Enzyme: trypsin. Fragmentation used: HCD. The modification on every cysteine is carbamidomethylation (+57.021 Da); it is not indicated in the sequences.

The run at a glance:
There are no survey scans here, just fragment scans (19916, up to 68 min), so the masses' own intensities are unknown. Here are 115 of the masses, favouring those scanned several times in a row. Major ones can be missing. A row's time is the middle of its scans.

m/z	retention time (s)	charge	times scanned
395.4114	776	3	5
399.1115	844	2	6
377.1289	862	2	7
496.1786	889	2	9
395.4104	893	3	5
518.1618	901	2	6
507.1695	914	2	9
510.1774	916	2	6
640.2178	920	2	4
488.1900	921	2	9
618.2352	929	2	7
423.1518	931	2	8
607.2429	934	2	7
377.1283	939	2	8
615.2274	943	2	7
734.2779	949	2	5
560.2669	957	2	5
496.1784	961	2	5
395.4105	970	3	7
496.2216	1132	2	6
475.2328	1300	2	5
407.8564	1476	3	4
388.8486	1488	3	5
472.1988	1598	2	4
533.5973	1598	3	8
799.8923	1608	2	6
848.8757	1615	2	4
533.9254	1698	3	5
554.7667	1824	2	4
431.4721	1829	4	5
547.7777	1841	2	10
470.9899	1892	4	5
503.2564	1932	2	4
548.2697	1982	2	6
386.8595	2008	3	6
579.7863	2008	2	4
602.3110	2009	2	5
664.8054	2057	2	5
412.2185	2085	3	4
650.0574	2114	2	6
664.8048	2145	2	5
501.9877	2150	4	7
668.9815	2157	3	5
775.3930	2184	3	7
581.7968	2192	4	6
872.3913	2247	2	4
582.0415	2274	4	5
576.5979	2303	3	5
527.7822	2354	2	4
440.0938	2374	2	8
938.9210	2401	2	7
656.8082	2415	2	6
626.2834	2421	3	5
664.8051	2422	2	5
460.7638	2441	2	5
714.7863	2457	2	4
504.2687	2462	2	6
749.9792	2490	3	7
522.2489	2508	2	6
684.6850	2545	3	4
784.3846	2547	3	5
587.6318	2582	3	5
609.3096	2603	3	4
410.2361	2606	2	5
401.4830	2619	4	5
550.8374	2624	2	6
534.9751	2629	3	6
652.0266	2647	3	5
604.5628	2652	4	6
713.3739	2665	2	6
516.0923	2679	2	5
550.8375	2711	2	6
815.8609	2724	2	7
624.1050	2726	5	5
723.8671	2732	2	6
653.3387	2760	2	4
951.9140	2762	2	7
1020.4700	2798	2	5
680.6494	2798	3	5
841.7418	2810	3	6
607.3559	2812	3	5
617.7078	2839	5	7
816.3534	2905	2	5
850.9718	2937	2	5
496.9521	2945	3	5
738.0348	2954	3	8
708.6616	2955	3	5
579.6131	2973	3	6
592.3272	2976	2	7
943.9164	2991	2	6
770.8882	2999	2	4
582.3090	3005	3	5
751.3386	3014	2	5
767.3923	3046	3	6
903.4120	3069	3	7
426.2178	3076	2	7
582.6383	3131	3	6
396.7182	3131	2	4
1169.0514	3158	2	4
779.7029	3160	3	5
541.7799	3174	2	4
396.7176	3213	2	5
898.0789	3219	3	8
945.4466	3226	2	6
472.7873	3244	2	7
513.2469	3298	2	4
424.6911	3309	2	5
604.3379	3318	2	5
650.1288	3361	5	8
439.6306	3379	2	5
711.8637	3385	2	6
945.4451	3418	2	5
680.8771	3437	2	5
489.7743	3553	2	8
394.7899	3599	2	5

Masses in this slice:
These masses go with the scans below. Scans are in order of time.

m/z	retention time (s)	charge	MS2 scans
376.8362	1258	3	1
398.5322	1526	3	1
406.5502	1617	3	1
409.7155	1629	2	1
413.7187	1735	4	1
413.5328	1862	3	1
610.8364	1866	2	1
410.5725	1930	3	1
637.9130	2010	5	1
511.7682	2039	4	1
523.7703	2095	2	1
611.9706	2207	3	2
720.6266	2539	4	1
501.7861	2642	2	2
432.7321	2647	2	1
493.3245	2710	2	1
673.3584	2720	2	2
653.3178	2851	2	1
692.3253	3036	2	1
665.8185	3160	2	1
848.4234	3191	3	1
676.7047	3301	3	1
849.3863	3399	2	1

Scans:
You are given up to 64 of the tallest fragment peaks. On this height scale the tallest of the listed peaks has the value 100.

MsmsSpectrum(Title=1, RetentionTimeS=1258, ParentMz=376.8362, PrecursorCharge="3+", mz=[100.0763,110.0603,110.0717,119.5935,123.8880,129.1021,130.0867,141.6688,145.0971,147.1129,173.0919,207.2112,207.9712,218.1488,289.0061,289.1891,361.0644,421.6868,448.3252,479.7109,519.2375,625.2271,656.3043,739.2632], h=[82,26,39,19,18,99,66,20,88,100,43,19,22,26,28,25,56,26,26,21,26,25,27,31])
Match: ATNADHDDAAK - very strong, 99%
Assignments: y1 = 147.11, y1-H2O = 129.10, y3++ = 145.10, y1-NH3 = 130.09, b2 = 173.09, immonium H = 110.07, y6 = 656.30, y8++ = 421.69, y5 = 519.24, y2 = 218.15, y3 = 289.19

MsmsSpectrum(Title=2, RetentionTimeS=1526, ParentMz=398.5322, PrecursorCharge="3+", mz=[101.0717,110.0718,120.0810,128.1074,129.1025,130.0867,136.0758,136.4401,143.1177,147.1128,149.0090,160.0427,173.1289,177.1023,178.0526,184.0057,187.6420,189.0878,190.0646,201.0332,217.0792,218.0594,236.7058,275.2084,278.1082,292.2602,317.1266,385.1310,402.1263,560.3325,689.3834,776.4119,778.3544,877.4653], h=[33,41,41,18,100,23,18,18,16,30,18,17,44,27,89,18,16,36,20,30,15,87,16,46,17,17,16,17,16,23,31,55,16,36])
Match: GCVTSEADVKK - very strong, 99%
Assignments: y1-H2O = 129.10, b2 = 218.06, y7 = 776.41, y2 = 275.21, y8 = 877.47, y6 = 689.38, y1 = 147.11, y1-NH3 = 130.09, y5 = 560.33, a2 = 190.06, y3++ = 187.64, b3 = 317.13

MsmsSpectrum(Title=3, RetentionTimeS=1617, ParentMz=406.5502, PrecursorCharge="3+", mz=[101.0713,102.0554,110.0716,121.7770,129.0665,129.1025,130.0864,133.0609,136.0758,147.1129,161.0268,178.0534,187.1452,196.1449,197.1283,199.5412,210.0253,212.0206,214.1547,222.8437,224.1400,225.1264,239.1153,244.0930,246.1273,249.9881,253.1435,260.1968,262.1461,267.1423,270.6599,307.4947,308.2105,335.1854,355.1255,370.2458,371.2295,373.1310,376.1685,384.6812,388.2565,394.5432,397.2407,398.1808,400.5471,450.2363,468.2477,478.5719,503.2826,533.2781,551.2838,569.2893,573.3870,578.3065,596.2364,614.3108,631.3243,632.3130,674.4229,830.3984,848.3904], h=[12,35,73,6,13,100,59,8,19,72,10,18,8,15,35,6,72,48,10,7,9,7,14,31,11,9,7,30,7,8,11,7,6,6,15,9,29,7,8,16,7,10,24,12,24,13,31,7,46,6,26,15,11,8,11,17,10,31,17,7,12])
Match: QIKDTEDQIK - strong, 95%
Assignments: y1-H2O = 129.10, y1 = 147.11, y1-NH3 = 130.09, y4 = 503.28, immonium E = 102.06, b4-NH3 = 468.25, y2 = 260.20, y3-NH3 = 371.23, prec-H2O+++ = 400.55, y5-H2O = 614.31, b5-NH3 = 569.29, y7 = 848.39, a1 = 101.07, a2 = 214.15, b2-H2O = 224.14, b3 = 370.25, y3 = 388.26, b7 = 830.40, b2-NH3 = 225.13

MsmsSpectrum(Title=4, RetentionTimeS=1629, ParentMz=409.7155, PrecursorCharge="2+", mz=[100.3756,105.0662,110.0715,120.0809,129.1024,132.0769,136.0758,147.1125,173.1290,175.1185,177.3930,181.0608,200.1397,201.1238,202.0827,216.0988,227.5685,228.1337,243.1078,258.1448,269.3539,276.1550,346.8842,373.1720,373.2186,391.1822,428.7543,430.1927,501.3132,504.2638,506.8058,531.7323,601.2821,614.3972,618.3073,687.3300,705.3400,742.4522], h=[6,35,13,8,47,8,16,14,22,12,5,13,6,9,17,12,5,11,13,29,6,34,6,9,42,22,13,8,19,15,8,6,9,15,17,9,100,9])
Match: ISNLDEK - strong, 95%
Assignments: y6 = 705.34, y1-H2O = 129.10, y2 = 276.16, y2-H2O = 258.14, a2 = 173.13, y3 = 391.18, internal SN = 202.08, y5 = 618.31, y4 = 504.26, y1 = 147.11, internal NL = 228.13, y3-H2O = 373.17, y5-NH3 = 601.28, y6-H2O = 687.33, b2 = 201.12, internal SNLD = 430.19, internal NL-CO = 200.14

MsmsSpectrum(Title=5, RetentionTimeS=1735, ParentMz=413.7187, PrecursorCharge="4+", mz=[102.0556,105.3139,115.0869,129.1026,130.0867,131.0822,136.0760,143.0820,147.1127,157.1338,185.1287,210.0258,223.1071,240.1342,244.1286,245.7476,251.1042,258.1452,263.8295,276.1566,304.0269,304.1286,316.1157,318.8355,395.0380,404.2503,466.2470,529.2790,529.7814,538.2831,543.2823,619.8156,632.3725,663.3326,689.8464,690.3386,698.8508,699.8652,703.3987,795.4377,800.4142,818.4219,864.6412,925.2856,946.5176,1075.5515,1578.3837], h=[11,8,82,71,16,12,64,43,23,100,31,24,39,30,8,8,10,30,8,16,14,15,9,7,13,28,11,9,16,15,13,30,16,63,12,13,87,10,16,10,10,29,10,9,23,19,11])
Match: AAIASYEKDEAVKEK - very strong, 99%
Assignments: internal AI-CO = 157.13, y12++ = 698.85, a2 = 115.09, y1-H2O = 129.10, immonium Y = 136.08, y11++ = 663.33, b2 = 143.08, internal SY-CO = 223.11, internal AI = 185.13, y2-H2O = 258.15, y10++ = 619.82, y7 = 818.42, y3 = 404.25, y1 = 147.11, y8 = 946.52, y9 = 1075.55, y2 = 276.16, y6 = 703.40, y1-NH3 = 130.09, y9++ = 538.28, y12-NH3++ = 690.34, y12-H2O++ = 689.85, immonium E = 102.06, internal SY = 251.10, y7-H2O = 800.41, internal DEA = 316.12, y9-H2O++ = 529.28, internal KD = 244.13

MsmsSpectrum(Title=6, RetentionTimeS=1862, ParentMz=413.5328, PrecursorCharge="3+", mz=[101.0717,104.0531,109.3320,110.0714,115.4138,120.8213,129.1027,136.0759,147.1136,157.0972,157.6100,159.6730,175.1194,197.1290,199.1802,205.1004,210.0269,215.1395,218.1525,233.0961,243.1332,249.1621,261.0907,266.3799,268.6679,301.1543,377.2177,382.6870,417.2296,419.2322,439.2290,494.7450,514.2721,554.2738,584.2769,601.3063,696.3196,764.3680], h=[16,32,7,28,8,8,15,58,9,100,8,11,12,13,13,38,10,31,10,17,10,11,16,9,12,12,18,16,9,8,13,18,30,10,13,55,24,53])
Match: TMELYSHTTR - very strong, 99%
Assignments: immonium Y = 136.08, y5 = 601.31, y6 = 764.37, a2 = 205.10, immonium M = 104.05, internal EL-CO = 215.14, y4 = 514.27, immonium H = 110.07, y3 = 377.22, y8-H2O++ = 494.75, b2 = 233.10, internal ME = 261.09, y6++ = 382.69, y5-NH3 = 584.28, y7++ = 439.23, y1 = 175.12, y5++ = 301.15, internal EL = 243.13

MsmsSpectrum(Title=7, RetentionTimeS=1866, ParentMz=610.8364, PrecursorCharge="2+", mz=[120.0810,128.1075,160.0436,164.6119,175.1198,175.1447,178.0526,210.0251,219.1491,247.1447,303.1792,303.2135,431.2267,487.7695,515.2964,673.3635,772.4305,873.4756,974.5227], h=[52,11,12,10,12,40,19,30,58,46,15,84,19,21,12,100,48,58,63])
Match: VFTTVGTPDKR - very strong, 99%
Assignments: y6 = 673.36, y2 = 303.21, y9 = 974.52, a2 = 219.15, y8 = 873.48, immonium F = 120.08, y7 = 772.43, b2 = 247.14, y9++ = 487.77, b4-H2O = 431.23, y1 = 175.12, y4 = 515.30

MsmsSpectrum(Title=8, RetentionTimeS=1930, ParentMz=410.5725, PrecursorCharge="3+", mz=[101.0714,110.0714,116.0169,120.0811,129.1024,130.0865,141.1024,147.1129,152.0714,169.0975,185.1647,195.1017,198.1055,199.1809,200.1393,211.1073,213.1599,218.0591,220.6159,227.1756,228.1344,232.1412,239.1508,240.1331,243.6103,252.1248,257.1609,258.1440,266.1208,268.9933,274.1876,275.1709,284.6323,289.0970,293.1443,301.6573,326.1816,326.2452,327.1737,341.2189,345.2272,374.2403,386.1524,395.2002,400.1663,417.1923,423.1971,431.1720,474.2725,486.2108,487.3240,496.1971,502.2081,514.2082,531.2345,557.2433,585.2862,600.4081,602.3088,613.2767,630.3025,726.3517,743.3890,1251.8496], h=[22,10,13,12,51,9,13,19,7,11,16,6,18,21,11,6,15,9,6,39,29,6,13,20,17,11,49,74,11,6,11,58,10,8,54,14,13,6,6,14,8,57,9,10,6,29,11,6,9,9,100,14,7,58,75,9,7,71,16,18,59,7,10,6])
Match: KAGCNVLLVQK - very strong, 99%
Assignments: y4 = 487.32, b5 = 531.23, y2-NH3 = 258.14, y5 = 600.41, b6 = 630.30, b5-NH3 = 514.21, y2 = 275.17, y3 = 374.24, y1-H2O = 129.10, b3 = 257.16, internal LL = 227.18, internal VQ = 228.13, b4 = 417.19, immonium Q = 101.07, internal LL-CO = 199.18, b3-NH3 = 240.13, y1 = 147.11, b6-NH3 = 613.28, internal VL-CO = 185.16, a6 = 602.31, internal VL = 213.16, internal LVQ = 341.22, b3-H2O = 239.15, b3-H2O++ = 120.08, b5++ = 266.12, b2 = 200.14, b7 = 743.39, y1-NH3 = 130.09, internal GC = 218.06, internal AGC = 289.10, internal VLL = 326.25, b4-NH3 = 400.17, internal GCNV = 431.17

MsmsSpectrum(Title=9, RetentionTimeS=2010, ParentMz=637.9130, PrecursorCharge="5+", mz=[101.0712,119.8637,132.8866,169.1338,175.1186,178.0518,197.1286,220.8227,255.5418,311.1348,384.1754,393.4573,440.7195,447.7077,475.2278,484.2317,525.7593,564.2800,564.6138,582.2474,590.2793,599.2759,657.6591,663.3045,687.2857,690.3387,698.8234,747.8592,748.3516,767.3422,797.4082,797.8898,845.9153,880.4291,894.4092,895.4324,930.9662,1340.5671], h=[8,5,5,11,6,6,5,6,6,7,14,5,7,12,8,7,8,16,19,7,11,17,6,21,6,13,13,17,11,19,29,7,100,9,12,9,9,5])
Match: HRTENEISTEQAVPVDTLRDPQHDNQR - strong, 90%
Assignments: y14++ = 845.92, b11++ = 663.30, b6 = 767.34, b15+++ = 564.61, y12++ = 747.86, b10++ = 599.28, y14+++ = 564.28, b6++ = 384.18, y11++ = 690.34, b12++ = 698.82, y7 = 894.41, y7++ = 447.71, internal VP-CO = 169.13, b10-H2O++ = 590.28, b13++ = 748.35, y16++ = 930.97, b7 = 880.43, immonium Q = 101.07, b8-H2O++ = 475.23, b8++ = 484.23, b5-NH3++ = 311.13, b7++ = 440.72, y1 = 175.12, internal VP = 197.13

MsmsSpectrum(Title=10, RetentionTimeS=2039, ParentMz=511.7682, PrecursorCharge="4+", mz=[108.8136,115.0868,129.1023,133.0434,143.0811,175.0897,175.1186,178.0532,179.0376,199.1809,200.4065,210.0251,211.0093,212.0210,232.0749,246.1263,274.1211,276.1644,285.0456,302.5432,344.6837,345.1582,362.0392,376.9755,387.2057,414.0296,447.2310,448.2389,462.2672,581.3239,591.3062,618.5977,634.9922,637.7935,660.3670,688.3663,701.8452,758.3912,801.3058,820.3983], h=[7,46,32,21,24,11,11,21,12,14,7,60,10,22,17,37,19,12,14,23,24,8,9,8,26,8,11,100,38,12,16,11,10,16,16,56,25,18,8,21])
Match: AACLLIKDDKNNPESVTR - very strong, 99%
Assignments: y6 = 688.37, a2 = 115.09, y4 = 462.27, internal CLL = 387.21, y12++ = 701.85, b2 = 143.08, y6++ = 344.68, immonium C(cam) = 133.04, y13++ = 758.39, y11++ = 637.79, y5 = 591.31, y15+++ = 581.32, y2 = 276.16, y1 = 175.12, internal ACL = 345.16

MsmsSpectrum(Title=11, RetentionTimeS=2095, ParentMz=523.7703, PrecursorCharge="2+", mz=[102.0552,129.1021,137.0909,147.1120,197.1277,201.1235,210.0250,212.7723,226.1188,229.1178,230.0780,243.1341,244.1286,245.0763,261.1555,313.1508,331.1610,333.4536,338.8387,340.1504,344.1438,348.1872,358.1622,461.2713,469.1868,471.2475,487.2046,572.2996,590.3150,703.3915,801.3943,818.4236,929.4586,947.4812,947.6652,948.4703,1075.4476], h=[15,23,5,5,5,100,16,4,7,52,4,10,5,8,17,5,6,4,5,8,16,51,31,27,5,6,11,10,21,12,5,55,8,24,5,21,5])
Match: VEDLEISNK - very strong, 99%
Assignments: a2 = 201.12, y7 = 818.42, b2 = 229.12, y3 = 348.19, internal EDL = 358.16, y4 = 461.27, y1-H2O = 129.10, y5 = 590.32, y2 = 261.16, b3 = 344.14, immonium E = 102.06, y6 = 703.39, internal EDLE = 487.20, internal LE = 243.13, y5-H2O = 572.30, internal ED = 245.08, y8-H2O = 929.46, internal EDL-H2O = 340.15, y3-NH3 = 331.16, internal DLEI = 471.25, y1 = 147.11, y7-NH3 = 801.39, y2-NH3 = 244.13

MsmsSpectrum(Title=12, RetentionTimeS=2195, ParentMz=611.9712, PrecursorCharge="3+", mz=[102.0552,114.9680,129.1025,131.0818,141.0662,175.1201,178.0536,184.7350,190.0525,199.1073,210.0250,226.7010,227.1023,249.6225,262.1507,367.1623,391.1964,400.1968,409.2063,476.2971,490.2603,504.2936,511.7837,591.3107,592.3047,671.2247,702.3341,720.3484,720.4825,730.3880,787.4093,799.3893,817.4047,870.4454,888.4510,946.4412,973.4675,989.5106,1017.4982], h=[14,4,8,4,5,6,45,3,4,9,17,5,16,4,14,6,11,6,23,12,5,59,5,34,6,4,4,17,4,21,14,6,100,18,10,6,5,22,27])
Match: RYALPEGTEPETVESR - very strong, 99%
Assignments: y7 = 817.40, b4 = 504.29, y5 = 591.31, b9 = 1017.50, y7++ = 409.21, a9 = 989.51, b6 = 730.39, b8-H2O = 870.45, y6 = 720.35, internal PE = 227.10, immonium E = 102.06, y2 = 262.15, b7 = 787.41, a4 = 476.30, y3 = 391.20, b8 = 888.45, internal PE-CO = 199.11, y1 = 175.12, y7-H2O++ = 400.20, y8 = 946.44, y7-H2O = 799.39, y4 = 490.26, y6-H2O = 702.33

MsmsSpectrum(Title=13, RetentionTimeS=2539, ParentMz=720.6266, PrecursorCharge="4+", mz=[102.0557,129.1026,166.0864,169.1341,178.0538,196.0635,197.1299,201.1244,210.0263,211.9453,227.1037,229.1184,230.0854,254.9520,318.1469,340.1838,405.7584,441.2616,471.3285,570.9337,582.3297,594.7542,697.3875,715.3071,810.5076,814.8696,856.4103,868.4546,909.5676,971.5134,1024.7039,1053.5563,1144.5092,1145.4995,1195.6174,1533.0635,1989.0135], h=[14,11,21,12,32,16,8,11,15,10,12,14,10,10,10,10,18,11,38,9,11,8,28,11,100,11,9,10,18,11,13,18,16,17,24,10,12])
Match: VEQNEESKEAPVADTTEIVPEIPVKK - weak, 60%
Assignments: y7 = 810.51, y4 = 471.33, y7++ = 405.76, y8 = 909.57, b10 = 1144.51, b2 = 229.12, immonium E = 102.06, a2 = 201.12, y1-H2O = 129.10, internal PEI = 340.18

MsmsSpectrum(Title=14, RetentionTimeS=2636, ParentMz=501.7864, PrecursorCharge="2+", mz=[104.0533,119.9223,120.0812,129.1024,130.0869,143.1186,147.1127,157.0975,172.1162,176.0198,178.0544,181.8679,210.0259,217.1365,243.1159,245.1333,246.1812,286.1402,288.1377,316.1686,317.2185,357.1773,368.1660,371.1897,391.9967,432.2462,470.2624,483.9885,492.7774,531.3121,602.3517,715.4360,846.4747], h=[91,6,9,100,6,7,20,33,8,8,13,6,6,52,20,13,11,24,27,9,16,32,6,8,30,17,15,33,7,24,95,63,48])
Match: GVMLAVDAVK - very strong, 99%
Assignments: a2 = 129.10, y6 = 602.35, immonium M = 104.05, y7 = 715.44, internal ML-CO = 217.14, y8 = 846.47, b2 = 157.10, internal AVDA = 357.18, b3 = 288.14, y5 = 531.31, internal AVD = 286.14, y1 = 147.11, y4 = 432.25, y3 = 317.22, internal ML = 245.13, y2 = 246.18, internal MLA = 316.17, prec-H2O++ = 492.78, y1-NH3 = 130.09

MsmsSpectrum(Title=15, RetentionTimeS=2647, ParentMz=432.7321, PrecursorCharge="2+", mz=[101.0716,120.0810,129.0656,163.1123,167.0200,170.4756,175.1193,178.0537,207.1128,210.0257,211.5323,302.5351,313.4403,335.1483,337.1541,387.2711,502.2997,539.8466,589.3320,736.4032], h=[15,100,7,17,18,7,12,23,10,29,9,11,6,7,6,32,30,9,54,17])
Match: GAFSN(deam)VLR - very strong, 99%
Assignments: immonium F = 120.08, y5 = 589.33, y3 = 387.27, y4 = 502.30, y6 = 736.40, a2 = 101.07, y1 = 175.12, b2 = 129.07

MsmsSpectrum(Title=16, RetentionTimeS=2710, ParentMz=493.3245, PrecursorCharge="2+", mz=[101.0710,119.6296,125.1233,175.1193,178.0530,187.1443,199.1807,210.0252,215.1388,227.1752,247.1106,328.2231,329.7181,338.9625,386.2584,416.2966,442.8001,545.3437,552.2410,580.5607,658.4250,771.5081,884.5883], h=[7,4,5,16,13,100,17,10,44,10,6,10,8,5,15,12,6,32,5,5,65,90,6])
Match: TLLLELKR - very strong, 99%
Assignments: a2 = 187.14, y6 = 771.51, y5 = 658.43, b2 = 215.14, y4 = 545.34, internal LL-CO = 199.18, y1 = 175.12, y6++ = 386.26, y3 = 416.30, internal LL = 227.18, b3 = 328.22, y5++ = 329.72, y7++ = 442.80, y7 = 884.59

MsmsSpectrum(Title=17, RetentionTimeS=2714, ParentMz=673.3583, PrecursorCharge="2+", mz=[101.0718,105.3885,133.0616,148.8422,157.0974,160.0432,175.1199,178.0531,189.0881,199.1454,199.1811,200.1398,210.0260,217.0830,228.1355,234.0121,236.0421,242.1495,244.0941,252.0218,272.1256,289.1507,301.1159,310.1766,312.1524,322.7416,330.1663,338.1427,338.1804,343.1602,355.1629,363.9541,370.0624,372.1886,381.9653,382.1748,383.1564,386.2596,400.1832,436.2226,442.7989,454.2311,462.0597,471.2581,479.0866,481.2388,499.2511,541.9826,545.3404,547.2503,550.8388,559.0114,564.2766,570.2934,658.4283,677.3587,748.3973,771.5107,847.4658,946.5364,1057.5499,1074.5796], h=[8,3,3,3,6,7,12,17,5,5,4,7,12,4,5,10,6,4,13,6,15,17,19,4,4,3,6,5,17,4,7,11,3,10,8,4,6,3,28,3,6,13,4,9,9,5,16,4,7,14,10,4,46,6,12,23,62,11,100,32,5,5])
Match: VGDQVVALPEYR - very strong, 99%
Assignments: y7 = 847.47, y6 = 748.40, y4 = 564.28, y8 = 946.54, b4 = 400.18, y5 = 677.36, internal GDQ = 301.12, y2 = 338.18, b5 = 499.25, b3 = 272.13, y4-NH3 = 547.25, internal DQ = 244.09, y1 = 175.12, a4 = 372.19, a5 = 471.26, immonium Q = 101.07, internal QV-CO = 200.14, b4-NH3 = 383.16, b2 = 157.10, internal VV = 199.15, y9 = 1074.58, internal QV = 228.14, b5-H2O = 481.24, b4-H2O = 382.17, internal DQV = 343.16

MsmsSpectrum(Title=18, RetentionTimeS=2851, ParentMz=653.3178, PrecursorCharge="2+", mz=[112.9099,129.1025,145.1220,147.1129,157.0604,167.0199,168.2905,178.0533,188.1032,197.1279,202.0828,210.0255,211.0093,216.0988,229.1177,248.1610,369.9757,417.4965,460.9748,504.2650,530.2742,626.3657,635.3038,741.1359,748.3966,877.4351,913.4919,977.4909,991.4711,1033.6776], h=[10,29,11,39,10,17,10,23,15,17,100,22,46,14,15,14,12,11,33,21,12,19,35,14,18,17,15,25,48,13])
Match: SNINELMDIEK - strong, 90%
Assignments: b2 = 202.08, y8 = 991.47, y1 = 147.11, y5 = 635.30, y1-H2O = 129.10, y4 = 504.27, y6 = 748.40, y7 = 877.44, internal DI = 229.12

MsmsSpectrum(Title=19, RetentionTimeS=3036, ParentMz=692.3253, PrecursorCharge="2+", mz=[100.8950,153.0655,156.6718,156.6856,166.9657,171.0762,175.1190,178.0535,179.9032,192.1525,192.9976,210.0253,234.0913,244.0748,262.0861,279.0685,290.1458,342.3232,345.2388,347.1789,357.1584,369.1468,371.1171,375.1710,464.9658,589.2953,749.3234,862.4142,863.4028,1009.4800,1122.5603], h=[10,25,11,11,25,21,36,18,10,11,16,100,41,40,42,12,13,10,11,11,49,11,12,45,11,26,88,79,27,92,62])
Match: CTLFICGIEDR - very strong, 99%
Assignments: y8 = 1009.48, y6 = 749.32, y7 = 862.41, y9 = 1122.56, b3-H2O = 357.16, b3 = 375.17, b2 = 262.09, a2 = 234.09, b2-H2O = 244.07, y1 = 175.12, y5 = 589.30, y2 = 290.15, a3 = 347.18

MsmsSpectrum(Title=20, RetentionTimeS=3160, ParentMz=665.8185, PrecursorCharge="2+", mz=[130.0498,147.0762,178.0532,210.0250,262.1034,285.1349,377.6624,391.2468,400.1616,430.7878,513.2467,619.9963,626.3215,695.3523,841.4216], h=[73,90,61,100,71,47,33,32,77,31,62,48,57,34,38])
Match: FHDLLSQLDDQ - very strong, 99%
Assignments: y1 = 147.08, b3 = 400.16, y1-NH3 = 130.05, y2 = 262.10, b4 = 513.25, b2 = 285.13, b7 = 841.42, b6-H2O = 695.35

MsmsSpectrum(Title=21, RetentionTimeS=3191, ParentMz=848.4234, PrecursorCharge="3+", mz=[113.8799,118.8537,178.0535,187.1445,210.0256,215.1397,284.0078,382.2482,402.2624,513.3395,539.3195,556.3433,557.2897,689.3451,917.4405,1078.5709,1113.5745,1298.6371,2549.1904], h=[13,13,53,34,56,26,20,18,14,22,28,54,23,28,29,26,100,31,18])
Match: TIAMDGTEGLVRGQ(deam)PVLDCGSPIR - weak, 50%; TIAMDGTEGLVRGQPVLDCGSPIR at M+1 - very weak, 10%
Deamidation and a 13C precursor both add about 1 Da.
Assignments for the leading candidate: y10 = 1113.57, a2 = 187.14, y8 = 917.44, y6 = 689.35, b2 = 215.14, y10++ = 557.29

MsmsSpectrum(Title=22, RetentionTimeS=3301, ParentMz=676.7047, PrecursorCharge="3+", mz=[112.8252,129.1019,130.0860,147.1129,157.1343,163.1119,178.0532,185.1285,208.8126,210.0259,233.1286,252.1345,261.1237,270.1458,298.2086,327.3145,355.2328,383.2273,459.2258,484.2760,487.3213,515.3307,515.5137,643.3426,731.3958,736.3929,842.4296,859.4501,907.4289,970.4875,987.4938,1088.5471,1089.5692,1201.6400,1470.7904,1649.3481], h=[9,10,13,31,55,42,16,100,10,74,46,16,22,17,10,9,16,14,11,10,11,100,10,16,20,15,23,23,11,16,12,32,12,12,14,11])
Match: ALLPYPTAITQQEDQLVK - very strong, 99%
Assignments: b2 = 185.13, a2 = 157.13, internal PY-CO = 233.13, y9 = 1088.55, y1 = 147.11, y7 = 859.45, y7-NH3 = 842.43, internal PY = 261.12, y6 = 731.40, internal PTA = 270.15, internal PTA-H2O = 252.13, internal PYPTAI = 643.34, y8-NH3 = 970.49, y13 = 1470.79, internal PTAI = 383.23, y1-NH3 = 130.09, y8 = 987.49, y10 = 1201.64, y4 = 487.32, internal PYPT = 459.23, internal PTAIT = 484.28, b3 = 298.21, y1-H2O = 129.10

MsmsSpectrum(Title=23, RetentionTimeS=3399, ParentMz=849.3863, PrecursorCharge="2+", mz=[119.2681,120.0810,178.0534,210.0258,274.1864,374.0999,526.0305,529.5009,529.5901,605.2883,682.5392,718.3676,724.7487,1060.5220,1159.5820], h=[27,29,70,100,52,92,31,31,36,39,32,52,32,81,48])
Match: EM(ox)DFVDNLITDDVR - strong, 90%
Assignments: b3-H2O = 374.10, y9 = 1060.52, y2 = 274.19, y6 = 718.37, y10 = 1159.58, y5 = 605.29, immonium F = 120.08

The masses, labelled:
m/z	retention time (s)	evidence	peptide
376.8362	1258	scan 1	ATNADHDDAAK
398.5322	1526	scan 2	GCVTSEADVKK
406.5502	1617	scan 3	QIKDTEDQIK
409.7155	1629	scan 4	ISNLDEK
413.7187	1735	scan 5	AAIASYEKDEAVKEK
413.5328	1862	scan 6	TMELYSHTTR
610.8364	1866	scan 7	VFTTVGTPDKR
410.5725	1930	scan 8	KAGCNVLLVQK
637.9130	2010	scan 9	HRTENEISTEQAVPVDTLRDPQHDNQR
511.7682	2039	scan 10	AACLLIKDDKNNPESVTR
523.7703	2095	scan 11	VEDLEISNK
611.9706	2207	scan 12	RYALPEGTEPETVESR
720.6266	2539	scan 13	VEQNEESKEAPVADTTEIVPEIPVKK (uncertain)
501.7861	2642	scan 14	GVMLAVDAVK
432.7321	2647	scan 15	GAFSN(deam)VLR
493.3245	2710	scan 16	TLLLELKR
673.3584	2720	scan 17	VGDQVVALPEYR
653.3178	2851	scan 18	SNINELMDIEK
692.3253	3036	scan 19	CTLFICGIEDR
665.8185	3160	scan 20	FHDLLSQLDDQ
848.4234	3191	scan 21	TIAMDGTEGLVRGQ(deam)PVLDCGSPIR (only a guess)
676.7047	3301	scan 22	ALLPYPTAITQQEDQLVK
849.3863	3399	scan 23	EM(ox)DFVDNLITDDVR